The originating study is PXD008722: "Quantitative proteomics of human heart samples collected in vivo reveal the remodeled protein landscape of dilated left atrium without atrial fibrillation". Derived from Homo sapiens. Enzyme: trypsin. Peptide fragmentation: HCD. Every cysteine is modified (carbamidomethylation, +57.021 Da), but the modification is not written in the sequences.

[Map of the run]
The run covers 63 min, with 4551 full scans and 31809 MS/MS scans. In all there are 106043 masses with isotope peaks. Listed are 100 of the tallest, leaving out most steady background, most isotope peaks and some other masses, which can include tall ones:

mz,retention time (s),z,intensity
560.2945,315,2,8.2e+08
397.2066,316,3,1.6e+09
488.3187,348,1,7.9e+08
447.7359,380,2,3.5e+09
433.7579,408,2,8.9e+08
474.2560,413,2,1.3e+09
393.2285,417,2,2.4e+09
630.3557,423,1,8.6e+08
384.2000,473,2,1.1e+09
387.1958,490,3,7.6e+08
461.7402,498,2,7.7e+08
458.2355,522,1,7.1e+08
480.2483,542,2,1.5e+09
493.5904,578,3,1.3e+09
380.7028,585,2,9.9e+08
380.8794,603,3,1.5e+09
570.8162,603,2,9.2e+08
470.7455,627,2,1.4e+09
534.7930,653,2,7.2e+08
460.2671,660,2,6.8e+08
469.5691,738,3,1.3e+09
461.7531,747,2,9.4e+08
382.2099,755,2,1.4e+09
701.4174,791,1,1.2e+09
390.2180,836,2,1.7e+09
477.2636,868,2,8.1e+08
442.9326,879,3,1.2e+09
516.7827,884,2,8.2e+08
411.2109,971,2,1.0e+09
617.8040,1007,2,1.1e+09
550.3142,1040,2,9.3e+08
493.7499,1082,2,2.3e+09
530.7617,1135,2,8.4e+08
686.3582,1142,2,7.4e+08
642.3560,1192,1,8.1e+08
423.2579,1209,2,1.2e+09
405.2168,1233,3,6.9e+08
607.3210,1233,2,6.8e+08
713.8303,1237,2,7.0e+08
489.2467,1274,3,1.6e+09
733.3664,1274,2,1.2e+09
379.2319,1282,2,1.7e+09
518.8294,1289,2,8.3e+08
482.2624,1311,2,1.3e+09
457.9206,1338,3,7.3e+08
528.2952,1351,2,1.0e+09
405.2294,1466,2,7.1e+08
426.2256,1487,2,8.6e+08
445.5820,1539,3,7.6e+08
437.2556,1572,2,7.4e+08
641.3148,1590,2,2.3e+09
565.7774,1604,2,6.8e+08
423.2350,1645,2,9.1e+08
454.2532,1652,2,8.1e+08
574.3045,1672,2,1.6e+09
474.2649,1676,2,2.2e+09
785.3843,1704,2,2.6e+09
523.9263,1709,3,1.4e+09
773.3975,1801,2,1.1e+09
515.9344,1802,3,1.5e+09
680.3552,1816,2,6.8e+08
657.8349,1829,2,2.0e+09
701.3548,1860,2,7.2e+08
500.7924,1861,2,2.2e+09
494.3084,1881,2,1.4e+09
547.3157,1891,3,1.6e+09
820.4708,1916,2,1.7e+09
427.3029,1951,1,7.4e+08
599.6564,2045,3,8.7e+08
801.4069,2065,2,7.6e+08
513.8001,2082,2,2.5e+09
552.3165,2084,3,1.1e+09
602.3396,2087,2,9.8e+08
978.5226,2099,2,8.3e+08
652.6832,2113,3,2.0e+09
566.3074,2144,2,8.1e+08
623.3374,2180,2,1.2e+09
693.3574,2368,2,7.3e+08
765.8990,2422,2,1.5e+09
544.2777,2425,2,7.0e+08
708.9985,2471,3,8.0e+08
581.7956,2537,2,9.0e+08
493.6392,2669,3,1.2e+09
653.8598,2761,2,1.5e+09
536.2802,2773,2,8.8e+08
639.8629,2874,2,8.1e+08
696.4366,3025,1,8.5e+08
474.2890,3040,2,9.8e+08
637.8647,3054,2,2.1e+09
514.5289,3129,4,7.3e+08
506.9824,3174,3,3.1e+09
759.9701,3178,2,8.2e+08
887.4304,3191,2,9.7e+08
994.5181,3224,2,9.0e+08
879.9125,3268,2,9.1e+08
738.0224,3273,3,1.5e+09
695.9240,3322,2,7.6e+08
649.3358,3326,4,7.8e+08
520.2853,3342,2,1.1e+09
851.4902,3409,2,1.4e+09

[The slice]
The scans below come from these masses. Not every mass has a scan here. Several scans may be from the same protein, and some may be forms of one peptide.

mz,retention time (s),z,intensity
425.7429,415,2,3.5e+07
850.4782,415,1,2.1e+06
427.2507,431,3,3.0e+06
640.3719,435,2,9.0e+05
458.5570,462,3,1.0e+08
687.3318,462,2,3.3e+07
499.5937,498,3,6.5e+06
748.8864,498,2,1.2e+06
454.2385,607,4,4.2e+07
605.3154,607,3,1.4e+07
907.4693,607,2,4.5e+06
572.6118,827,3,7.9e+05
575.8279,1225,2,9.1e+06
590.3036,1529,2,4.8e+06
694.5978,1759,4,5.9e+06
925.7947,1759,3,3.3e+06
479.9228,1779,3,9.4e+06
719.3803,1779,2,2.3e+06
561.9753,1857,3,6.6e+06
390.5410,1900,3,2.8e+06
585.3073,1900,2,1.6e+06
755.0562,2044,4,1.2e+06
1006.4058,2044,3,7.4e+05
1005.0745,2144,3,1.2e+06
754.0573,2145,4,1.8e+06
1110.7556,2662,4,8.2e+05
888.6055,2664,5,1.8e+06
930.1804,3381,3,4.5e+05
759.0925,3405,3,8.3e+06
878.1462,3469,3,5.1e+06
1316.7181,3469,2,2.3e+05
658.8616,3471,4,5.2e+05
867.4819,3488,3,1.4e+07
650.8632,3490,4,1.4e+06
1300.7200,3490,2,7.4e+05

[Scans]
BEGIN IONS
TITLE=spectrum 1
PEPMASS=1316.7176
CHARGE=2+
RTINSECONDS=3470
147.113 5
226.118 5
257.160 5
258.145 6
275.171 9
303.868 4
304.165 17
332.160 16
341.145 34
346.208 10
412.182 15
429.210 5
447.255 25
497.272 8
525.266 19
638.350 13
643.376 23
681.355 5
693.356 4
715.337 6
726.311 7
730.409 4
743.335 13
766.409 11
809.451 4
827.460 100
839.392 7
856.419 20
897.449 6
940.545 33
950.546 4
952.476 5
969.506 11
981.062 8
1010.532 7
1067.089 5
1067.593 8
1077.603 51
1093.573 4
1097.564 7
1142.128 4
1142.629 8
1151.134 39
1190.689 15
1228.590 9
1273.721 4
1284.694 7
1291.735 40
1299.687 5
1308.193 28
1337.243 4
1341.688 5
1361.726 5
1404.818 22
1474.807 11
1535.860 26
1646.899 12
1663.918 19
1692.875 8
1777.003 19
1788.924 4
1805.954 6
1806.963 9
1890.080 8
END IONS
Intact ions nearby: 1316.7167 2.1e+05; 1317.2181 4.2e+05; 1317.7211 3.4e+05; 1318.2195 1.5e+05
Explained peaks: y1 +K = 147.11 | y2 +Q = 275.17 | y3 +A = 346.21 | y4 +T = 447.26 | y6 +PV = 643.38 | y7 +S = 730.41 | y8 +P = 827.46 | y9 +L = 940.55 | y10 +H = 1077.60 | y11 +I = 1190.69 | y12 +T = 1291.74 | y13 +I = 1404.82 | y14 +M = 1535.86 | y15 +Q = 1663.92 | y16 +L = 1777.00 | y17 +L = 1890.08 | y18^2 +A = 981.06 | y20^2 +GD = 1067.09 | y22^2 +PA = 1151.13 | b2 +W[Dioxidation]L = 332.16 | b3 +P = 429.21 | b7 = 743.34 | b8 +L = 856.42 | b9 +L = 969.51 | b10 +Q = 1097.56 | b11 +M = 1228.59 | b12 +I = 1341.69 | b15 +TIH = 1692.88 | b16 +L = 1805.95 | y2-H2O = 257.16 | y2-NH3 = 258.15 | y8-H2O = 809.45 | y12-H2O = 1273.72 | y15-NH3 = 1646.90 | y22-H2O^2 = 1142.13 | y22-NH3^2 = 1142.63 | b16-NH3 = 1788.92 | a2 = 304.17 | a7 = 715.34 | precursor-NH3^2 = 1308.19 | PAG internal = 226.12 | PAGD internal = 341.15 | PAGDA internal = 412.18 | PVTAQ internal = 497.27 | PAGDAL internal = 525.27 | y20^2 M+1 = 1067.59 | b16 M+1 = 1806.96
Match: W[Dioxidation]LPAGDALLQMITIHLPSPVTAQK
Confidence: 0.90
Next best: none close
From: Elongation factor 2 (EEF2, P13639)

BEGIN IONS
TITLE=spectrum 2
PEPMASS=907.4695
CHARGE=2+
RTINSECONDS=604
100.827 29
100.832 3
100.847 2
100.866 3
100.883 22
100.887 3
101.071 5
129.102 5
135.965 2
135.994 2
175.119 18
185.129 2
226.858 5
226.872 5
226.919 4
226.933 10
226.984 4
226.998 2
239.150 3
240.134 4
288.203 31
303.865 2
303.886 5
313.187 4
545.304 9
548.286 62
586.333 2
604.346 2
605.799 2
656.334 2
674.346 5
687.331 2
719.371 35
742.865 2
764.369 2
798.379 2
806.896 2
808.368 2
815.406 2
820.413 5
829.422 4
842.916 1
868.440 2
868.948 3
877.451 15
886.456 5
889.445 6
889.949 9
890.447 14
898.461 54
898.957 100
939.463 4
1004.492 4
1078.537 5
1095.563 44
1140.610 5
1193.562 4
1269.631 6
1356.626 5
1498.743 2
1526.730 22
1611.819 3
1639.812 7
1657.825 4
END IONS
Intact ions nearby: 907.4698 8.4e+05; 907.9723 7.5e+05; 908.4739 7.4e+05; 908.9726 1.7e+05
Explained peaks: y1 +R = 175.12 | y2 +L = 288.20 | y4 +QE = 545.30 | y5 +E = 674.35 | y8 +HQR = 1095.56 | y8^2 = 548.29 | y9^2 +D = 605.80 | y10^2 +Y = 687.33 | y12^2 +QK = 815.41 | b2 +LA = 185.13 | b3 +Q = 313.19 | b5 +KY = 604.35 | b6 +D = 719.37 | b10 = 1269.63 | b12 +QE = 1526.73 | b13 +L = 1639.81 | b13^2 = 820.41 | y5-H2O = 656.33 | y8-NH3 = 1078.54 | y9-NH3 = 1193.56 | y10-NH3 = 1356.63 | y11-NH3^2 = 742.87 | y12-NH3^2 = 806.90 | b5-H2O = 586.33 | a12 = 1498.74 | a13 = 1611.82 | precursor-H2O^2 = 898.46 | precursor-NH3^2 = 898.96 | Imm-Q = 101.07
Match: LAQKYDHQREQELR
Confidence: 0.99
Next best: none close
From: Calponin-1 (CNN1, P51911)

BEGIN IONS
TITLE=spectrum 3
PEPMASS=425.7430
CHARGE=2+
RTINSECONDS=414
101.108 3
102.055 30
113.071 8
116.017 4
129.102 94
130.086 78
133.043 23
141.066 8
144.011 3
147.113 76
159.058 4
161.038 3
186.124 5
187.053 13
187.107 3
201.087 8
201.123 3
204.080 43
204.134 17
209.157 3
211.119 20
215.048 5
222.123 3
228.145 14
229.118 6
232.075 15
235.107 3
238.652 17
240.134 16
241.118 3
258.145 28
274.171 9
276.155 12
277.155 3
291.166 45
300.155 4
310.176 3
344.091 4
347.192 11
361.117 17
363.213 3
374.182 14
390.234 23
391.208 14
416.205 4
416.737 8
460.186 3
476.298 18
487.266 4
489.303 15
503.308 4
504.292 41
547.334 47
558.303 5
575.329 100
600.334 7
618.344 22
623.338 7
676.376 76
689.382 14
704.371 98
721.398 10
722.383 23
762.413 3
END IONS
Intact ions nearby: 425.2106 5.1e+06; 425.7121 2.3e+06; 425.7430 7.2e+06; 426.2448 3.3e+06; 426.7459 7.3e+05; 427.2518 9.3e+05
Explained peaks: y1 +K = 147.11 | y2 +E = 276.16 | y3 +A = 347.19 | y5 +YL = 623.34 | b2 +AR = 228.15 | b3 +Y = 391.21 | b4 +L = 504.29 | b5 +A = 575.33 | b6 +E = 704.37 | y1-H2O = 129.10 | y1-NH3 = 130.09 | y2-H2O = 258.15 | y6-NH3 = 762.41 | b2-NH3 = 211.12 | b3-NH3 = 374.18 | b4-NH3 = 487.27 | b5-NH3 = 558.30 | a3 = 363.21 | a4 = 476.30 | a5 = 547.33 | a6 = 676.38 | precursor-H2O^2 = 416.74 | AE internal = 201.09 | YL internal = 277.16 | Imm-K = 101.11 | Imm-E = 102.06
Match: ARYLAEK
Confidence: 0.99
Next best: none close
From: Elongation factor 2 (EEF2, P13639)
Likely also present: CAEVVSGK/2 at m/z 425.21, with y2 = 204.13 | b2 = 232.08 | y3 = 291.17 | b3 = 361.12 | y4 = 390.23 | b4 = 460.19 | y5 = 489.30 | y6 = 618.34 | y7 = 689.38

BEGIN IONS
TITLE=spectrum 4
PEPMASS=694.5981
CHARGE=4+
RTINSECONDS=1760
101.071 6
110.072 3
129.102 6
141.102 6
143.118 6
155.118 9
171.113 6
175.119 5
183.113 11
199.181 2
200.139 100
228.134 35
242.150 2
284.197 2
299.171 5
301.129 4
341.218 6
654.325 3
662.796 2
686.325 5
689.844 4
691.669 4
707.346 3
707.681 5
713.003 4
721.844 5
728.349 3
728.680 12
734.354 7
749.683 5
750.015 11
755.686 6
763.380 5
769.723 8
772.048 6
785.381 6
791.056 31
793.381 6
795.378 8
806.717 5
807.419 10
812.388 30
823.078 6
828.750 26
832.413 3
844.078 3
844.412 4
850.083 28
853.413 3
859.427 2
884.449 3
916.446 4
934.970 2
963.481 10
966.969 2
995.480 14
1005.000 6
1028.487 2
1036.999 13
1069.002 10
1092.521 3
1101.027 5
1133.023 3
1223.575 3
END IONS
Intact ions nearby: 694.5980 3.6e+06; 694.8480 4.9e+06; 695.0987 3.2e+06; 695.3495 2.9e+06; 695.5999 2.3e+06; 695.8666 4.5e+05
Explained peaks: y1 +R = 175.12 | y9 = 1028.49 | y12^2 +SQQ = 686.33 | y13^2 +A = 721.84 | y14^2 +F = 795.38 | y15^2 +K = 859.43 | y16^2 +N = 916.45 | y17^2 +T = 966.97 | y18^2 +G = 995.48 | y19^2 +M[Oxidation] = 1069.00 | y19^3 = 713.00 | y20^2 +Q = 1133.02 | y20^3 = 755.69 | y21^3 +L = 793.38 | y22^3 +G = 812.39 | y23^3 +I = 850.08 | b2 +NI = 228.13 | b3 +I = 341.22 | y12-CH4SO^2 = 654.33 | y13-CH4SO^2 = 689.84 | y14-CH4SO^2 = 763.38 | y16-CH4SO^2 = 884.45 | y17-CH4SO^2 = 934.97 | y18-CH4SO^2 = 963.48 | y19-CH4SO^2 = 1037.00 | y20-CH4SO^2 = 1101.03 | a2 = 200.14 | IG-CO internal = 143.12 | IG internal = 171.11 | LQ internal = 242.15 | IIG internal = 284.20 | GLQ internal = 299.17 | Imm-Q = 101.07
Match: NIIGLQM[Oxidation]GTNKFASQQGM[Oxidation]TAYGTRR
Confidence: 0.99
Next best: none close
From: Calponin-1 (CNN1, P51911)

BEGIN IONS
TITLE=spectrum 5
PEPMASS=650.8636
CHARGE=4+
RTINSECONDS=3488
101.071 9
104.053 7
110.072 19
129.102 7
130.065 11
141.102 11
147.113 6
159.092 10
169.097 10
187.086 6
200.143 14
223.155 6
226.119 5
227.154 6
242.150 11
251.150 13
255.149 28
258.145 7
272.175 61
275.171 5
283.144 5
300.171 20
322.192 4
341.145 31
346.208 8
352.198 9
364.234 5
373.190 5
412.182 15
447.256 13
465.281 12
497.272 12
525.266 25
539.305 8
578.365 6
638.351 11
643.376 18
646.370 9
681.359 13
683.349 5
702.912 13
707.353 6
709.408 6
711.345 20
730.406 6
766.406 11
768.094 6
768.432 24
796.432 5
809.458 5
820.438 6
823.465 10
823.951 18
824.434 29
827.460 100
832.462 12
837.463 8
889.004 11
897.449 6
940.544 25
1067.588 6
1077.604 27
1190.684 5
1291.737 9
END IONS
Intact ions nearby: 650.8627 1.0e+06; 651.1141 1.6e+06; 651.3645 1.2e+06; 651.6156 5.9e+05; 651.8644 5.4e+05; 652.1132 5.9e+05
Compared with scan 1, the neutral mass is about 32.00 Da lighter. Shared peaks include scan 1's y4, y6, y7, y8, y9, y10, y11 and y12. Moved by the same mass: that scan's b2 to 300.17, b7 to 711.35, b8 to 824.43.
Explained peaks: y1 +K = 147.11 | y2 +Q = 275.17 | y3 +A = 346.21 | y4 +T = 447.26 | y6 +PV = 643.38 | y6^2 = 322.19 | y7 +S = 730.41 | y8 +P = 827.46 | y9 +L = 940.54 | y10 +H = 1077.60 | y10^2 = 539.31 | y11 +I = 1190.68 | y12 +T = 1291.74 | y12^2 = 646.37 | y13^2 +I = 702.91 | y14^2 +M = 768.43 | y15^2 +Q = 832.46 | y16^2 +L = 889.00 | b2 +WL = 300.17 | b7 = 711.35 | b8 +L = 824.43 | y1-H2O = 129.10 | y2-NH3 = 258.15 | y15-NH3^2 = 823.95 | a2 = 272.18 | a7 = 683.35 | a8 = 796.43 | PA-CO internal = 141.10 | PA internal = 169.10 | IH-CO internal = 223.16 | PAG internal = 226.12 | LQ internal = 242.15 | IH internal = 251.15 | PAGD internal = 341.15 | TIH internal = 352.20 | IHL internal = 364.23 | LQM internal = 373.19 | PAGDA internal = 412.18 | ITIH internal = 465.28 | PVTAQ internal = 497.27 | PAGDAL internal = 525.27 | Imm-Q = 101.07 | Imm-M = 104.05 | Imm-H = 110.07 | Imm-W = 159.09
Match: WLPAGDALLQMITIHLPSPVTAQK
Confidence: 0.99
Next best: none close
From: Elongation factor 2 (EEF2, P13639)

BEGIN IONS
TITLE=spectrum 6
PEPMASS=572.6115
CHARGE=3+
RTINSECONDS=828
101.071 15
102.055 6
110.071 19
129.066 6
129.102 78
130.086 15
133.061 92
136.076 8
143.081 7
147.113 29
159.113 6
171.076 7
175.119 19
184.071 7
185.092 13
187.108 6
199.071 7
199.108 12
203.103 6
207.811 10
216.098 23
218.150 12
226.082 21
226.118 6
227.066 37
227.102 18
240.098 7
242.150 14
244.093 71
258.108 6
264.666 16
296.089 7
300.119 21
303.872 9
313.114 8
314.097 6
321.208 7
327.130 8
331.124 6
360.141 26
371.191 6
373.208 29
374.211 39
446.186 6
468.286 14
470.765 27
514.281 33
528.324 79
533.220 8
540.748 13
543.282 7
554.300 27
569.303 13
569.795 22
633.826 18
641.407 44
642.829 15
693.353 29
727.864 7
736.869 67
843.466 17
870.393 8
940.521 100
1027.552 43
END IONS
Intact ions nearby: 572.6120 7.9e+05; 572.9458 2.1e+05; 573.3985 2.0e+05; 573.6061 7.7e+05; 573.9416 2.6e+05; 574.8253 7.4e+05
Explained peaks: y1 +K = 147.11 | y4 +PQR = 528.32 | y4^2 = 264.67 | y5 +L = 641.41 | y5^2 = 321.21 | y7 +SD = 843.47 | y8 +P = 940.52 | y8^2 = 470.77 | y9 +S = 1027.55 | y9^2 = 514.28 | y11^2 +EQ = 642.83 | y12^2 +T = 693.35 | y13^2 +S = 736.87 | b2 +DQ = 244.09 | b3 +S = 331.12 | y1-H2O = 129.10 | y1-NH3 = 130.09 | y10-H2O^2 = 569.30 | y10-NH3^2 = 569.80 | y11-H2O^2 = 633.83 | y13-H2O^2 = 727.86 | b2-H2O = 226.08 | b2-NH3 = 227.07 | b3-H2O = 313.11 | b3-NH3 = 314.10 | a2 = 216.10 | SP internal = 185.09 | PQ internal = 226.12 | EQ-H2O internal = 240.10 | EQ internal = 258.11 | PSD internal = 300.12 | QSTE internal = 446.19 | Imm-Q = 101.07 | Imm-E = 102.06
Match: DQSTEQSPSDLPQRK
Confidence: 0.99
Next best: none close
From: Deubiquitinating protein VCPIP1 (VCPIP1, Q96JH7)

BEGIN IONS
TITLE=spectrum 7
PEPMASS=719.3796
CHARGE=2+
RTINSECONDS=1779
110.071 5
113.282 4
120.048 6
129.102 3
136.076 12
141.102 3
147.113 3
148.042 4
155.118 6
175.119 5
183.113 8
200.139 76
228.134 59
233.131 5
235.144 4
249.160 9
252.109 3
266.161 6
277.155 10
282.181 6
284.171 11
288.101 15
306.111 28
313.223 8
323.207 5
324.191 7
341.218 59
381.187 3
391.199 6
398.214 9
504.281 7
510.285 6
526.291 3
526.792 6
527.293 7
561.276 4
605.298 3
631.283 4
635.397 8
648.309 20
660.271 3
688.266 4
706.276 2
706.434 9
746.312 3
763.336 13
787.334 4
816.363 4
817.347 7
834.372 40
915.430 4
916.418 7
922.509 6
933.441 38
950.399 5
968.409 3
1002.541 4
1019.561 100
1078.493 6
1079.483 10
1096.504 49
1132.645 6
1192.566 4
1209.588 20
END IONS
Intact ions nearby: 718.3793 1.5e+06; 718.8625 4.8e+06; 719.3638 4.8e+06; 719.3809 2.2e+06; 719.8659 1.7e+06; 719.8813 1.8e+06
Explained peaks: y1 +R = 175.12 | y5 = 635.40 | y6 +A = 706.43 | y8 +SE = 922.51 | y9 +P = 1019.56 | y9^2 = 510.29 | y10 +I = 1132.65 | b3 +GTM[Oxidation] = 306.11 | y9-NH3 = 1002.54 | b3-H2O = 288.10 | APL internal = 282.18 | Imm-H = 110.07
Match: GTM[Oxidation]IPSEAPLLHR
Confidence: 0.99
Next best: none close
From: Large ribosomal subunit protein uL24m (MRPL24, Q96A35)
Likely also present: NLLYVADSYNHK/2 at m/z 718.86, with y1 = 147.11 | b2 = 228.13 | y2 = 284.17 | b3 = 341.22 | y3 = 398.21 | b4 = 504.28 | y4 = 561.28 | y5 = 648.31 | y6 = 763.34 | y7 = 834.37 | y8 = 933.44 | y9 = 1096.50 | y10 = 1209.59

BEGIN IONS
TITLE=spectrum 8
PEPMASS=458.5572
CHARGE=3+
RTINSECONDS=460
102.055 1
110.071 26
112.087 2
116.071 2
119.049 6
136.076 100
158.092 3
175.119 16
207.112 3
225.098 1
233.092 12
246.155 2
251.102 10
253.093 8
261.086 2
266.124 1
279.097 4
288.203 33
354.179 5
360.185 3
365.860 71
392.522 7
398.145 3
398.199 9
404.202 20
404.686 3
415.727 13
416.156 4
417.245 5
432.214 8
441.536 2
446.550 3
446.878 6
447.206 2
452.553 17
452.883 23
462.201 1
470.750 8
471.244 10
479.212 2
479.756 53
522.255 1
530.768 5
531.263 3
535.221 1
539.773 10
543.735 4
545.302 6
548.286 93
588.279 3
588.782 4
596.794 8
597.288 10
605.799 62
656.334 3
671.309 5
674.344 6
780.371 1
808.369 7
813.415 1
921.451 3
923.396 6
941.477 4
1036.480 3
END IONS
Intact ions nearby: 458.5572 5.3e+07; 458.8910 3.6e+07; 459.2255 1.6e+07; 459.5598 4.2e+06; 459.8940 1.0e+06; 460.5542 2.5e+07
Compared with scan 2, the neutral mass is about 440.27 Da lighter. Recurring here: scan 2's y1, y2, y4, y5, y8^2 and y9^2. Moved by the same mass: scan 2's b6 to 279.10 (b2 here).
Explained peaks: y1 +R = 175.12 | y2 +L = 288.20 | y3 +E = 417.25 | y4 +Q = 545.30 | y5 +E = 674.34 | y6^2 +R = 415.73 | y7^2 +Q = 479.76 | y8^2 +H = 548.29 | y8^3 = 365.86 | y9^2 +D = 605.80 | y9^3 = 404.20 | b2 +YD = 279.10 | b3 +H = 416.16 | b7^2 = 479.21 | b8^2 +E = 543.74 | y1-NH3 = 158.09 | y5-H2O = 656.33 | y6-NH3 = 813.42 | y7-NH3 = 941.48 | y7-H2O^2 = 470.75 | y7-NH3^2 = 471.24 | y8-NH3^2 = 539.77 | y9-H2O^2 = 596.79 | y9-NH3^2 = 597.29 | b2-H2O = 261.09 | b3-H2O = 398.15 | b8-NH3^2 = 535.22 | a2 = 251.10 | precursor-H2O^3 = 452.55 | precursor-NH3^3 = 452.88 | DH-CO internal = 225.10 | DH internal = 253.09 | HQ internal = 266.12 | Imm-E = 102.06 | Imm-H = 110.07 | Imm-R-NH3 = 112.09 | Imm-Y = 136.08
Match: YDHQREQELR
Confidence: 0.99
Next best: none close
From: Calponin-1 (CNN1, P51911)

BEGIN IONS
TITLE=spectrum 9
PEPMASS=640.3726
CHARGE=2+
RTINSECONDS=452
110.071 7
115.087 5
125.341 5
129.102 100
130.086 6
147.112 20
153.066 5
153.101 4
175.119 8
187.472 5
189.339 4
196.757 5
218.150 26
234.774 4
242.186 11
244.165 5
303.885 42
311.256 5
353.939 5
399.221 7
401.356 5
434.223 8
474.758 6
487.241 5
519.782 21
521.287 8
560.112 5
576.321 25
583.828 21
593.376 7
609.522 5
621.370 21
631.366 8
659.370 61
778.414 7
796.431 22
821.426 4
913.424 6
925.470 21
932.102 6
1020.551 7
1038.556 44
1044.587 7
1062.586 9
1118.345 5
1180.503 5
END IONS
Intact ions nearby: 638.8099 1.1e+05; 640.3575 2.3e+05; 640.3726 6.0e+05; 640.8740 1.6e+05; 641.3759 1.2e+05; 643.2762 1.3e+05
Explained peaks: y1 +K = 147.11 | y2 +A = 218.15 | y4 +SE = 434.22 | y6 +PK = 659.37 | y7 +H = 796.43 | y8 +E = 925.47 | y9 +L = 1038.56 | y9^2 = 519.78 | y10^2 +K = 583.83 | b2 +LK = 242.19 | b5 +LEH = 621.37 | b9 = 1062.59 | y1-H2O = 129.10 | y1-NH3 = 130.09 | y7-H2O = 778.41 | y9-H2O = 1020.55 | b9-H2O = 1044.59 | a5 = 593.38 | precursor-H2O^2 = 631.37 | Imm-H = 110.07
Match: LKLEHPKSEAK
Confidence: 0.99
Next best: none close
From: [Pyruvate dehydrogenase [acetyl-transferring]]-phosphatase 1, mitochondrial (PDP1, Q9P0J1)

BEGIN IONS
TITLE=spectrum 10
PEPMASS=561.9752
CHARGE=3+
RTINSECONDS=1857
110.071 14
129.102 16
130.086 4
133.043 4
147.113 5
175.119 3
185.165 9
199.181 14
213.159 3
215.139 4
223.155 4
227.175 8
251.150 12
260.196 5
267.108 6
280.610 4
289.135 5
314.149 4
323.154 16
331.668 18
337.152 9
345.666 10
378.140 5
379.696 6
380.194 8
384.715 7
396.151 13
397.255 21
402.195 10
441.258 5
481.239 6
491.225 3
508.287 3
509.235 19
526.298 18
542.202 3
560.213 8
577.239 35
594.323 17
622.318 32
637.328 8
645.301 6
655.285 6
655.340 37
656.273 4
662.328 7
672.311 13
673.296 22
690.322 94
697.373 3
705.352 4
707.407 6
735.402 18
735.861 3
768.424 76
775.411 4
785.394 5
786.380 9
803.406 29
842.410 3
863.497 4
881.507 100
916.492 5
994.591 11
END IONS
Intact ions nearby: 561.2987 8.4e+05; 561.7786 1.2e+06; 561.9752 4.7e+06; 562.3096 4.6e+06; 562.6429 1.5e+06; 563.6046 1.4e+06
Explained peaks: y1 +K = 147.11 | y2 +L = 260.20 | y3 +H = 397.26 | y4 +E = 526.30 | y5 +E = 655.34 | y6 +L = 768.42 | y6^2 = 384.72 | y7 +I = 881.51 | y7^2 = 441.26 | y8 +I = 994.59 | b2 +CK = 289.14 | b5 +SSN = 577.24 | b6 +L = 690.32 | b6^2 = 345.67 | b7 +I = 803.41 | b8 +I = 916.49 | y1-H2O = 129.10 | y1-NH3 = 130.09 | y4-H2O = 508.29 | y5-H2O = 637.33 | y7-H2O = 863.50 | b5-NH3 = 560.21 | b5-NH3^2 = 280.61 | b6-H2O = 672.31 | b6-NH3 = 673.30 | b6-NH3^2 = 337.15 | b7-H2O = 785.39 | b7-NH3 = 786.38 | a1 = 133.04 | a6 = 662.33 | a7 = 775.41 | LI-CO internal = 199.18 | HL-CO internal = 223.16 | LI internal = 227.18 | HL internal = 251.15 | EH internal = 267.11 | EEH-H2O internal = 378.14 | EHL internal = 380.19 | EEH internal = 396.15 | SSNL internal = 402.20 | LEEH internal = 509.24 | Imm-H = 110.07
Match: CKSSNLIILEEHLK
Confidence: 0.99
Next best: none close
From: Complement factor H (CFH, P08603)

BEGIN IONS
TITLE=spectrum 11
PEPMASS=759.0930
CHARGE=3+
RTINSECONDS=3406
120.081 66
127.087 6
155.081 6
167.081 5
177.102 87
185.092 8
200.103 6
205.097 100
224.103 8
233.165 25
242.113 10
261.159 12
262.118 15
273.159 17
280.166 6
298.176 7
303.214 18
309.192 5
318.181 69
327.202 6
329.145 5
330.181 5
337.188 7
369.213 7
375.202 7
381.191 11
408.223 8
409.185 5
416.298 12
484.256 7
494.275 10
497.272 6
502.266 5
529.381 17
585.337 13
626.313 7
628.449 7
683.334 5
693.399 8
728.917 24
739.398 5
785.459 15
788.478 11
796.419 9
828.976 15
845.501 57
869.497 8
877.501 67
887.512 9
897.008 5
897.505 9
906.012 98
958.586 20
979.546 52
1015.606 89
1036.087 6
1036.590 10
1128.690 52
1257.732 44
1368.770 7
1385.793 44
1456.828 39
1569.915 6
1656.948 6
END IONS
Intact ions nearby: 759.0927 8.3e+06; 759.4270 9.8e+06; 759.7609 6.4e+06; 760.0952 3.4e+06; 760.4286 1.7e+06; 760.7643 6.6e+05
Explained peaks: y2 +RK = 303.21 | y3 +I = 416.30 | y4 +L = 529.38 | y5 +V = 628.45 | y6 +C = 788.48 | y7 +G = 845.50 | y8 +L = 958.59 | y9 +G = 1015.61 | y10 +L = 1128.69 | y11 +E = 1257.73 | y12 +Q = 1385.79 | y12^2 = 693.40 | y13 +A = 1456.83 | y13^2 = 728.92 | y14 +L = 1569.92 | y14^2 = 785.46 | y15 +S = 1656.95 | y15^2 = 828.98 | y16^2 +P = 877.50 | y17^2 +G = 906.01 | y18^2 +F = 979.55 | y19^2 +L = 1036.09 | b2 +GF = 205.10 | b3 +L = 318.18 | y12-NH3 = 1368.77 | y17-H2O^2 = 897.01 | y17-NH3^2 = 897.51 | a2 = 177.10 | GP-CO internal = 127.09 | GP internal = 155.08 | PS-H2O internal = 167.08 | PS internal = 185.09 | AQ internal = 200.10 | GPS-H2O internal = 224.10 | FL-CO internal = 233.17 | GPS internal = 242.11 | FL internal = 261.16 | PSL-H2O internal = 280.17 | PSL internal = 298.18 | AQE internal = 329.15 | PSLA internal = 369.21 | PSLAQ internal = 497.27 | PSLAQE internal = 626.31 | Imm-F = 120.08 | y19^2 M+1 = 1036.59
Match: GFLFGPSLAQELGLGCVLIRK
Confidence: 0.99
Next best: none close
From: Adenine phosphoribosyltransferase (APRT, P07741)

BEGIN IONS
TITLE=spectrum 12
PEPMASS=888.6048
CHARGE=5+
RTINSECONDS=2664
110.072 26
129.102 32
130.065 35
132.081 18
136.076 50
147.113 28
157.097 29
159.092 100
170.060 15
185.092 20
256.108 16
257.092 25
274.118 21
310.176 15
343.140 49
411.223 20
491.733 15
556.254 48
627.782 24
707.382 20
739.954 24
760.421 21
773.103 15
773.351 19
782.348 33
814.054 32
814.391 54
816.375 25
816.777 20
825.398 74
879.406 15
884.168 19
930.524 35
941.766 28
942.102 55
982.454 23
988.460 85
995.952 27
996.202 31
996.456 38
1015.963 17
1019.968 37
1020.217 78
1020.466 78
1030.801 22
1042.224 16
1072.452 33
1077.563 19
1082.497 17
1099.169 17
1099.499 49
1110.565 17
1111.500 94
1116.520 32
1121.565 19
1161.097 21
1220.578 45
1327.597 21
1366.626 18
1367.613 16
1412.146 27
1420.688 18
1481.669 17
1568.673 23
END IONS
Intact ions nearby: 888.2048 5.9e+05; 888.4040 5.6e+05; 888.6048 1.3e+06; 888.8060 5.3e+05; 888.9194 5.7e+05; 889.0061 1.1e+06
Explained peaks: y1 +K = 147.11 | y2 +Y = 310.18 | y3 +T = 411.22 | y7 = 825.40 | y8 +Y = 988.46 | y9 +Q = 1116.52 | y11 +SY = 1366.63 | y13 +SD = 1568.67 | y25^2 = 1412.15 | y25^3 = 941.77 | y29^3 = 1099.17 | b2 +WS = 274.12 | y1-H2O = 129.10 | y9-NH3 = 1099.50 | b2-H2O = 256.11 | b3-H2O = 343.14 | Imm-H = 110.07 | Imm-Y = 136.08 | Imm-W = 159.09 | y25^3 M+1 = 942.10
Match: WSSPPQCEGLPCKSPPEISHGVVAHMSDSYQYGEEVTYK selected as M+2
Confidence: 0.90
Next best: none close
From: Complement factor H (CFH, P08603)

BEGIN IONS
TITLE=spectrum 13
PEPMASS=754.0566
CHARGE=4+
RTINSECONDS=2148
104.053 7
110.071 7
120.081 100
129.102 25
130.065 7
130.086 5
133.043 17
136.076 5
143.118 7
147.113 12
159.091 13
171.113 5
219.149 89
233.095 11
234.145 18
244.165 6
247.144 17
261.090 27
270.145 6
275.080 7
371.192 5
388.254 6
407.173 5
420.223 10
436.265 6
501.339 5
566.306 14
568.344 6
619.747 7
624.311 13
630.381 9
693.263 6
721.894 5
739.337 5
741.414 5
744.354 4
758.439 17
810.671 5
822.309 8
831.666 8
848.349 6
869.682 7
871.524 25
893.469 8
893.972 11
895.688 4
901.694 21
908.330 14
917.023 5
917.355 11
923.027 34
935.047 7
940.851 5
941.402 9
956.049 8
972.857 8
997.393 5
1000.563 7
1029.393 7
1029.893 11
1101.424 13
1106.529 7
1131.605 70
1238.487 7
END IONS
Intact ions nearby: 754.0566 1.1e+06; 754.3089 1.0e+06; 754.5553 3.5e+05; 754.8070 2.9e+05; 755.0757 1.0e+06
Explained peaks: y1 +K = 147.11 | y2 +S = 234.15 | y3 +W = 420.22 | y5 +GF = 624.31 | y6 +D = 739.34 | y8 +SD = 941.40 | y9 +C = 1101.42 | y10 +H = 1238.49 | y10^2 = 619.75 | y11^2 +M[Oxidation] = 693.26 | y13^2 +EE = 822.31 | y15^2 +GD = 908.33 | y16^2 +E = 972.86 | y17^2 +I = 1029.39 | y21^3 = 831.67 | y22^3 +N = 869.68 | y23^3 +C = 923.03 | y24^3 +V = 956.05 | b2 +FV = 247.14 | b3 +C = 407.17 | y1-H2O = 129.10 | y1-NH3 = 130.09 | y16-CH4SO^2 = 940.85 | y17-CH4SO^2 = 997.39 | a2 = 219.15 | CN internal = 275.08 | Imm-M = 104.05 | Imm-H = 110.07 | Imm-F = 120.08 | Imm-C(cam) = 133.04 | Imm-Y = 136.08 | Imm-W = 159.09 | y17^2 M+1 = 1029.89
Match: FVCNSGYKIEGDEEM[Oxidation]HCSDDGFWSK
Confidence: 0.99
Next best: none close
From: Complement factor H (CFH, P08603)

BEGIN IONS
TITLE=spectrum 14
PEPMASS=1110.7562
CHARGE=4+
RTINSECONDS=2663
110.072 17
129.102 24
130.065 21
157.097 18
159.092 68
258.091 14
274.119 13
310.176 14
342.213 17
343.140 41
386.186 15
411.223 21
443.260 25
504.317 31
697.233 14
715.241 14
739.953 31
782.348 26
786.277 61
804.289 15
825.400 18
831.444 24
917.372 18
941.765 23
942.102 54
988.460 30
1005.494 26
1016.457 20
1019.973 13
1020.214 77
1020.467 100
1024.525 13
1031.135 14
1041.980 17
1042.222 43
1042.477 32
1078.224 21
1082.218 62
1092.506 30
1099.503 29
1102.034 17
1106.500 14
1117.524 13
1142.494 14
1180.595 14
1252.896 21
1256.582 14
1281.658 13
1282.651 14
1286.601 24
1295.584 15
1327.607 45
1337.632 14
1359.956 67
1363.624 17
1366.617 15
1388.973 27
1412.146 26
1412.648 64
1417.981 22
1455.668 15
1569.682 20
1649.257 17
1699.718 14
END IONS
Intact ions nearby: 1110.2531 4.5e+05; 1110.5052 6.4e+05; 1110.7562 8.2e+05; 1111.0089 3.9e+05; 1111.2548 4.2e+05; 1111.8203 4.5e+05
Explained peaks: y2 +YK = 310.18 | y3 +T = 411.22 | y7 = 825.40 | y8 +Y = 988.46 | y11 +SYQ = 1366.62 | y14 +MSD = 1699.72 | y24^2 = 1363.62 | y25^2 +P = 1412.15 | y25^3 = 941.77 | y26^2 +S = 1455.67 | y36^4 = 1019.97 | b2 +WS = 274.12 | b10 = 1142.49 | y1-H2O = 129.10 | y9-NH3 = 1099.50 | b3-H2O = 343.14 | b23-H2O^2 = 1256.58 | PCK internal = 386.19 | Imm-H = 110.07 | Imm-W = 159.09 | y25^3 M+1 = 942.10 | y25^2 M+1 = 1412.65
Match: WSSPPQCEGLPCKSPPEISHGVVAHMSDSYQYGEEVTYK selected as M+3
Confidence: 0.90
Next best: none close
From: Complement factor H (CFH, P08603)

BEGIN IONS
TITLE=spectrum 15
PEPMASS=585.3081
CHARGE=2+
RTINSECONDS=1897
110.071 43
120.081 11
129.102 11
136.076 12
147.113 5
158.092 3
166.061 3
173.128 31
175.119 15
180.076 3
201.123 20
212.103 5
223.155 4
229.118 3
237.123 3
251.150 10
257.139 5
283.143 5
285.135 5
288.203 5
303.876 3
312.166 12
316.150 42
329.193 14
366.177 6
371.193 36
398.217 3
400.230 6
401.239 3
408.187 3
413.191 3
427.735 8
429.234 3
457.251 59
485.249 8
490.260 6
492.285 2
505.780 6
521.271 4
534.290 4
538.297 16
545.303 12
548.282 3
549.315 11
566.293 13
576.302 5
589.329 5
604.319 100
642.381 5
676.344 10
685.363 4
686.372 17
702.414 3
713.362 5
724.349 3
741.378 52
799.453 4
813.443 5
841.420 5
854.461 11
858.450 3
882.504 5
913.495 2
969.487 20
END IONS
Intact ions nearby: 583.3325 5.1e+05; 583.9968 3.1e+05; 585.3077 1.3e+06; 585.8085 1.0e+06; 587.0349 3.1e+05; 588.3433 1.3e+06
Explained peaks: y1 +R = 175.12 | y3 +PG = 329.19 | y4 +A = 400.23 | y5 +G = 457.25 | y6 +F = 604.32 | y7 +H = 741.38 | y7^2 = 371.19 | y8 +L = 854.46 | y8^2 = 427.74 | y9 +D = 969.49 | y9^2 = 485.25 | b2 +SL = 201.12 | b3 +D = 316.15 | b4 +L = 429.23 | b5 +H = 566.29 | b6 +F = 713.36 | b8 +GA = 841.42 | y1-NH3 = 158.09 | y3-NH3 = 312.17 | y7-NH3 = 724.35 | b5-H2O = 548.28 | a2 = 173.13 | a4 = 401.24 | a5 = 538.30 | a6 = 685.36 | precursor-H2O^2 = 576.30 | LH-CO internal = 223.16 | LD internal = 229.12 | LH internal = 251.15 | HF-CO internal = 257.14 | HF internal = 285.14 | DLH internal = 366.18 | LHF internal = 398.22 | HFGA internal = 413.19 | Imm-H = 110.07 | Imm-F = 120.08
Match: SLDLHFGAPGR
Confidence: 0.99
Next best: none close
From: Obscurin-like protein 1 (OBSL1, O75147)
Likely also present: TGPNLHGLFGR/2 at m/z 584.82, with y5 = 549.32 | y6 = 686.37 | y7 = 799.45 | y8 = 913.50

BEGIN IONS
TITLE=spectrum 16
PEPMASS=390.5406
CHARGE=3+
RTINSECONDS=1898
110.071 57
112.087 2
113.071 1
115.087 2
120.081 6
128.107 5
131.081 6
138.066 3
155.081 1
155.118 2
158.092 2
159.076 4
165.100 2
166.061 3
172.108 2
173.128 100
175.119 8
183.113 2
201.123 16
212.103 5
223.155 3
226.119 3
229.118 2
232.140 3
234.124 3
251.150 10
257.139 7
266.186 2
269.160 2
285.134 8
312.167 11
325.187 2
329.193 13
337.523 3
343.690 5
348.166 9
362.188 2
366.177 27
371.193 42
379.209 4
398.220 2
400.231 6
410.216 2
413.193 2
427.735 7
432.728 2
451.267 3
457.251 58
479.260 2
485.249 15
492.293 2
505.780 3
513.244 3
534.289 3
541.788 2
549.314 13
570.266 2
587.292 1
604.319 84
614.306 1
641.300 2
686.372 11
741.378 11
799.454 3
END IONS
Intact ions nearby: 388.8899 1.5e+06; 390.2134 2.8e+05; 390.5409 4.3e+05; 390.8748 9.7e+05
The same neutral mass as scan 15, in a different charge state and at about the same time. Shared peaks include scan 15's y3, y4, y5, y6, y7, y7^2, y8^2 and y9^2.
Explained peaks: y1 +R = 175.12 | y2 +G = 232.14 | y3 +P = 329.19 | y3^2 = 165.10 | y4 +A = 400.23 | y5 +G = 457.25 | y6 +F = 604.32 | y7 +H = 741.38 | y7^2 = 371.19 | y8^2 +L = 427.74 | y9^2 +D = 485.25 | y10^2 +L = 541.79 | b2 +SL = 201.12 | y1-NH3 = 158.09 | y3-NH3 = 312.17 | y6-NH3 = 587.29 | b2-H2O = 183.11 | a2 = 173.13 | PG internal = 155.08 | LH-CO internal = 223.16 | GAP internal = 226.12 | LD internal = 229.12 | LH internal = 251.15 | HF-CO internal = 257.14 | HF internal = 285.13 | DLH internal = 366.18 | LHF internal = 398.22 | HFGA internal = 413.19 | LDLH internal = 479.26 | DLHF internal = 513.24 | Imm-H = 110.07 | Imm-R-NH3 = 112.09 | Imm-F = 120.08
Match: SLDLHFGAPGR
Confidence: 0.99
Next best: none close
From: Obscurin-like protein 1 (OBSL1, O75147)
Likely also present: TGPNLHGLFGR/3 at m/z 390.21, with b2 = 159.08 | y3 = 379.21 | y4 = 492.29 | y5 = 549.31 | y6 = 686.37 | y7 = 799.45

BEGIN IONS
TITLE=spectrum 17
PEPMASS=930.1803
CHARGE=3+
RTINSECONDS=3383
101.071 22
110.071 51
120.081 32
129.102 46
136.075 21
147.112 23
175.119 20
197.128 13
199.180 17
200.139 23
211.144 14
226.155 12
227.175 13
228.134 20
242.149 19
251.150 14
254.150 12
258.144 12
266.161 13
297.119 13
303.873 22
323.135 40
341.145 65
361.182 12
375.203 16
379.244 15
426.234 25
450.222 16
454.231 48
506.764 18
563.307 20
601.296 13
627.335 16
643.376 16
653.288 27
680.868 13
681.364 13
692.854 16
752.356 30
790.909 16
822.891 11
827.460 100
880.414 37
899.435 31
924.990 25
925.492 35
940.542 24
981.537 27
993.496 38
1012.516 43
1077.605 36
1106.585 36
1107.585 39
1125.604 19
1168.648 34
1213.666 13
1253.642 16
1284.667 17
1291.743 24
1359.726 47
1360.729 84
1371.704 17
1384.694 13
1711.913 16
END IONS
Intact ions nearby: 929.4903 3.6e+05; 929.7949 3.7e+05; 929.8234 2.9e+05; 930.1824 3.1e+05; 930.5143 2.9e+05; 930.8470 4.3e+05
Explained peaks: y1 +K = 147.11 | y6 = 643.38 | y8 +PS = 827.46 | y9 +L = 940.54 | y10 +H = 1077.61 | y12 +TI = 1291.74 | b8 = 899.44 | b8^2 = 450.22 | b9 +L = 1012.52 | b9^2 = 506.76 | b10 +L = 1125.60 | b10^2 = 563.31 | b11^2 +Q = 627.34 | b12 +M = 1384.69 | b12^2 = 692.85 | b15 +ITI = 1711.91 | b16^2 +H = 924.99 | b17^2 +L = 981.54 | y1-H2O = 129.10 | y2-NH3 = 258.14 | b10-H2O = 1107.59 | b14-H2O^2 = 790.91 | PAGD internal = 341.15 | Imm-Q = 101.07 | Imm-H = 110.07 | b16^2 M+1 = 925.49
Match: RW[Dioxidation]LPAGDALLQMITIHLPSPVTAQK
Confidence: 0.35
Next best: none close
From: Elongation factor 2 (EEF2, P13639), if the peptide is right

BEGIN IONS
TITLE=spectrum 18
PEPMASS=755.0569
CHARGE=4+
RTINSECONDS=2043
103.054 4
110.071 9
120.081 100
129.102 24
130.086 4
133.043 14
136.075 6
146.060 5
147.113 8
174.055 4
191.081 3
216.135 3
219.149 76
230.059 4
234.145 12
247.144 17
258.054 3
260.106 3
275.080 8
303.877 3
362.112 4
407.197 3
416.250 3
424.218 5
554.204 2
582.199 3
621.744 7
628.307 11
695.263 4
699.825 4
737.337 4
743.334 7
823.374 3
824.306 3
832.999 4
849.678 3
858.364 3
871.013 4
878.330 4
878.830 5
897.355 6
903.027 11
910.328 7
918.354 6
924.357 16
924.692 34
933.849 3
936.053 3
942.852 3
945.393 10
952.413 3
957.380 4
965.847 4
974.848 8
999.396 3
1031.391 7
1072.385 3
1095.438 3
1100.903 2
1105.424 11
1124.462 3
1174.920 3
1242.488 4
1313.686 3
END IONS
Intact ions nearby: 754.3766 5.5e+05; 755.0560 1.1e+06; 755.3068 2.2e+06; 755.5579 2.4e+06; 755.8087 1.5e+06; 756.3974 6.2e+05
Relative to scan 13, this peptide measures about 4.00 Da heavier. Shared peaks include scan 13's b2, y1 and y2. Shifted by that mass: that scan's y3 to 424.22, y5 to 628.31, y6 to 743.33, y8 to 945.39, y9 to 1105.42.
Explained peaks: y1 +K = 147.11 | y2 +S = 234.15 | y3 +W[Trp->Kynurenin] = 424.22 | y5 +GF = 628.31 | y6 +D = 743.33 | y7 +D = 858.36 | y8 +S = 945.39 | y9 +C = 1105.42 | y10 +H = 1242.49 | y10^2 = 621.74 | y11^2 +M[Oxidation] = 695.26 | y13^2 +EE = 824.31 | y15^2 +GD = 910.33 | y16^2 +E = 974.85 | y17^2 +I = 1031.39 | y18^2 +K = 1095.44 | y21^3 +SGY = 833.00 | y22^3 +N = 871.01 | y23^3 +C = 924.36 | y24^3 +V = 957.38 | b2 +FV = 247.14 | y1-H2O = 129.10 | y1-NH3 = 130.09 | y2-H2O = 216.14 | y15-CH4SO^2 = 878.33 | y16-CH4SO^2 = 942.85 | y16-H2O^2 = 965.85 | y17-CH4SO^2 = 999.40 | a2 = 219.15 | VC internal = 260.11 | CN internal = 275.08 | CNS internal = 362.11 | Imm-H = 110.07 | Imm-F = 120.08 | Imm-C(cam) = 133.04 | Imm-Y = 136.08 | y15-CH4SO^2 M+1 = 878.83 | y23^3 M+1 = 924.69
Match: FVCNSGYKIEGDEEM[Oxidation]HCSDDGFW[Trp->Kynurenin]SK
Confidence: 0.90
Next best: none close
From: Complement factor H (CFH, P08603)

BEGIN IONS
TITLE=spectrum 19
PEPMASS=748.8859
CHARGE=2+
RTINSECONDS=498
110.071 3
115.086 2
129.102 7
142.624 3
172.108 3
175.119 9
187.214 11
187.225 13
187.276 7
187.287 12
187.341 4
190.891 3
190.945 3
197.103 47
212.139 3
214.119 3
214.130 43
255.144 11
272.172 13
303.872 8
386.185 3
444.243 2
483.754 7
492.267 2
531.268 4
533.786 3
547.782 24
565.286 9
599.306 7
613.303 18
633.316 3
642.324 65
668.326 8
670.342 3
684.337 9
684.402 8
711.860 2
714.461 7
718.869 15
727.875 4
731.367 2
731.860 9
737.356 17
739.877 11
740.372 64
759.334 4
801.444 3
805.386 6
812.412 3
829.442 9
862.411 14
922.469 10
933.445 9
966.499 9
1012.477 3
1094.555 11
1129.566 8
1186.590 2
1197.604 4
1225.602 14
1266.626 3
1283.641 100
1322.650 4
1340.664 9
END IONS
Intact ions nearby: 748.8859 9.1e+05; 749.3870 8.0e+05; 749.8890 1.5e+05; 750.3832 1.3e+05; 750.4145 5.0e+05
Explained peaks: y1 +R = 175.12 | y2 +P = 272.17 | y4 +QM = 531.27 | y5 +H = 668.33 | y6 +H = 805.39 | y7 +G = 862.41 | y8 +A = 933.45 | y10 +PV = 1129.57 | y10^2 = 565.29 | y11 +G = 1186.59 | y12 +P = 1283.64 | y12^2 = 642.32 | b2 +GR = 214.13 | b9 = 829.44 | b10 +H = 966.50 | b10^2 = 483.75 | b11 +Q = 1094.56 | b11^2 = 547.78 | b12 +M = 1225.60 | b12^2 = 613.30 | b13 +P = 1322.65 | y2-NH3 = 255.14 | y3-NH3 = 386.19 | y13-NH3^2 = 711.86 | b2-NH3 = 197.10 | b9-NH3 = 812.41 | a9 = 801.44 | a12 = 1197.60 | precursor-H2O^2 = 739.88 | precursor-NH3^2 = 740.37 | PVAGHH internal = 599.31 | Imm-H = 110.07
Match: GRPGPVAGHHQMPR
Confidence: 0.99
Next best: none close
From: Protein transport protein Sec31A (SEC31A, O94979)

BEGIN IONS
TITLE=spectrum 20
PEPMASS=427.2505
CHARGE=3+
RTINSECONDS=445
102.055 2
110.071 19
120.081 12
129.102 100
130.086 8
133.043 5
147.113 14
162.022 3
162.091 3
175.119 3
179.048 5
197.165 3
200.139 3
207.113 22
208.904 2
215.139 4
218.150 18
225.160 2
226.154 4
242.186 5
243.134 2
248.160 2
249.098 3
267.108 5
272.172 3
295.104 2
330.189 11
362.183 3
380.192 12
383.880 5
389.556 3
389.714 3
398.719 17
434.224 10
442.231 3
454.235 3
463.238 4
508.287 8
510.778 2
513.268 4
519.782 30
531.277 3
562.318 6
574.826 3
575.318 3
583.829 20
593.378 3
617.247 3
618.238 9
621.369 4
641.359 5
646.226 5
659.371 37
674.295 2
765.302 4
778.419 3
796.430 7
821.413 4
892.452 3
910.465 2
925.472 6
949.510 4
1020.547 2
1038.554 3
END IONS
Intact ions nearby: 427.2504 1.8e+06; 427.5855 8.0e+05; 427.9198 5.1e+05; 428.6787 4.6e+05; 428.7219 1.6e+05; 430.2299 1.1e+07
Same neutral mass as scan 9, at another charge and at about the same time. Recurring here: scan 9's y2, y4, y6, y7, y8, y9, y9^2 and y10^2.
Explained peaks: y1 +K = 147.11 | y2 +A = 218.15 | y4 +SE = 434.22 | y5 +K = 562.32 | y6 +P = 659.37 | y6^2 = 330.19 | y7 +H = 796.43 | y7^2 = 398.72 | y8 +E = 925.47 | y8^2 = 463.24 | y9 +L = 1038.55 | y9^2 = 519.78 | y10^2 +K = 583.83 | y10^3 = 389.56 | b2 +LK = 242.19 | b5 +LEH = 621.37 | y1-H2O = 129.10 | y1-NH3 = 130.09 | y2-H2O = 200.14 | y6-H2O = 641.36 | y7-H2O = 778.42 | y7-H2O^2 = 389.71 | y8-H2O^2 = 454.24 | y9-H2O = 1020.55 | y9-H2O^2 = 510.78 | y10-H2O^2 = 574.83 | y10-NH3^2 = 575.32 | b2-NH3 = 225.16 | a5 = 593.38 | LE-CO internal = 215.14 | PK internal = 226.15 | LE internal = 243.13 | EH-H2O internal = 249.10 | EH internal = 267.11 | LEH-H2O internal = 362.18 | LEH internal = 380.19 | PKSE internal = 442.23 | KLEH internal = 508.29 | PKSEA internal = 513.27 | Imm-E = 102.06 | Imm-H = 110.07
Match: LKLEHPKSEAK
Confidence: 0.99
Next best: none close
From: [Pyruvate dehydrogenase [acetyl-transferring]]-phosphatase 1, mitochondrial (PDP1, Q9P0J1)

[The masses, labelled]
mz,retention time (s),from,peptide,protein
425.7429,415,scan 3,ARYLAEK,EEF2
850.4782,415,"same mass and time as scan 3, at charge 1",ARYLAEK,EEF2
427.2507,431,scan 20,LKLEHPKSEAK,PDP1
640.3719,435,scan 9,LKLEHPKSEAK,PDP1
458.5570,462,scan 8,YDHQREQELR,CNN1
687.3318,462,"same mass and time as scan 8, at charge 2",YDHQREQELR,CNN1
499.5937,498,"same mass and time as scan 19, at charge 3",GRPGPVAGHHQMPR,SEC31A
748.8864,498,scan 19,GRPGPVAGHHQMPR,SEC31A
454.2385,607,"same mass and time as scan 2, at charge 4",LAQKYDHQREQELR,CNN1
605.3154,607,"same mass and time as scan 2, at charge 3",LAQKYDHQREQELR,CNN1
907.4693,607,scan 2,LAQKYDHQREQELR,CNN1
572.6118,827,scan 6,DQSTEQSPSDLPQRK,VCPIP1
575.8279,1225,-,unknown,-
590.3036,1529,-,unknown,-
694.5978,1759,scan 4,NIIGLQM[Oxidation]GTNKFASQQGM[Oxidation]TAYGTRR,CNN1
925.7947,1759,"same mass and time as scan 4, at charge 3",NIIGLQM[Oxidation]GTNKFASQQGM[Oxidation]TAYGTRR,CNN1
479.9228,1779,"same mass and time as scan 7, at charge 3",GTM[Oxidation]IPSEAPLLHR,MRPL24
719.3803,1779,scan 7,GTM[Oxidation]IPSEAPLLHR,MRPL24
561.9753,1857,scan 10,CKSSNLIILEEHLK,CFH
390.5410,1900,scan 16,SLDLHFGAPGR,OBSL1
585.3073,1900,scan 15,SLDLHFGAPGR,OBSL1
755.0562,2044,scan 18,FVCNSGYKIEGDEEM[Oxidation]HCSDDGFW[Trp->Kynurenin]SK,CFH
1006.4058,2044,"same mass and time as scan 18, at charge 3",FVCNSGYKIEGDEEM[Oxidation]HCSDDGFW[Trp->Kynurenin]SK,CFH
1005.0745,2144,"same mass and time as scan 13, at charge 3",FVCNSGYKIEGDEEM[Oxidation]HCSDDGFWSK,CFH
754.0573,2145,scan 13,FVCNSGYKIEGDEEM[Oxidation]HCSDDGFWSK,CFH
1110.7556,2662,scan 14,WSSPPQCEGLPCKSPPEISHGVVAHMSDSYQYGEEVTYK selected as M+3,CFH
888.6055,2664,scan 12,WSSPPQCEGLPCKSPPEISHGVVAHMSDSYQYGEEVTYK selected as M+2,CFH
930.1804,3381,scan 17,RW[Dioxidation]LPAGDALLQMITIHLPSPVTAQK (only a guess),"EEF2, if the peptide is right"
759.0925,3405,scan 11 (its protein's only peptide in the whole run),GFLFGPSLAQELGLGCVLIRK,APRT (rests on one peptide)
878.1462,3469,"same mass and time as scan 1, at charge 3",W[Dioxidation]LPAGDALLQMITIHLPSPVTAQK,EEF2
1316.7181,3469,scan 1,W[Dioxidation]LPAGDALLQMITIHLPSPVTAQK,EEF2
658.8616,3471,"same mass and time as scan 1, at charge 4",W[Dioxidation]LPAGDALLQMITIHLPSPVTAQK,EEF2
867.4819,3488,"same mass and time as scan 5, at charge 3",WLPAGDALLQMITIHLPSPVTAQK,EEF2
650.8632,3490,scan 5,WLPAGDALLQMITIHLPSPVTAQK,EEF2
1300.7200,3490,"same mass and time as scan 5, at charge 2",WLPAGDALLQMITIHLPSPVTAQK,EEF2

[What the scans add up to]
- Scans 1, 3 and 5: 2 peptides of Elongation factor 2 (EEF2, P13639). These scans cover residues 343-366 and 632-638 of its 858 residues. Scan 17 may belong here too.
- Scans 2, 4 and 8: 3 peptides of Calponin-1 (CNN1, P51911). These scans cover residues 22-35 and 162-186 of its 297 residues.
- Scans 10, 12, 13, 14 and 18: 3 peptides of Complement factor H (CFH, P08603). These scans cover residues 176-200, 753-766 and 920-958 of its 1231 residues.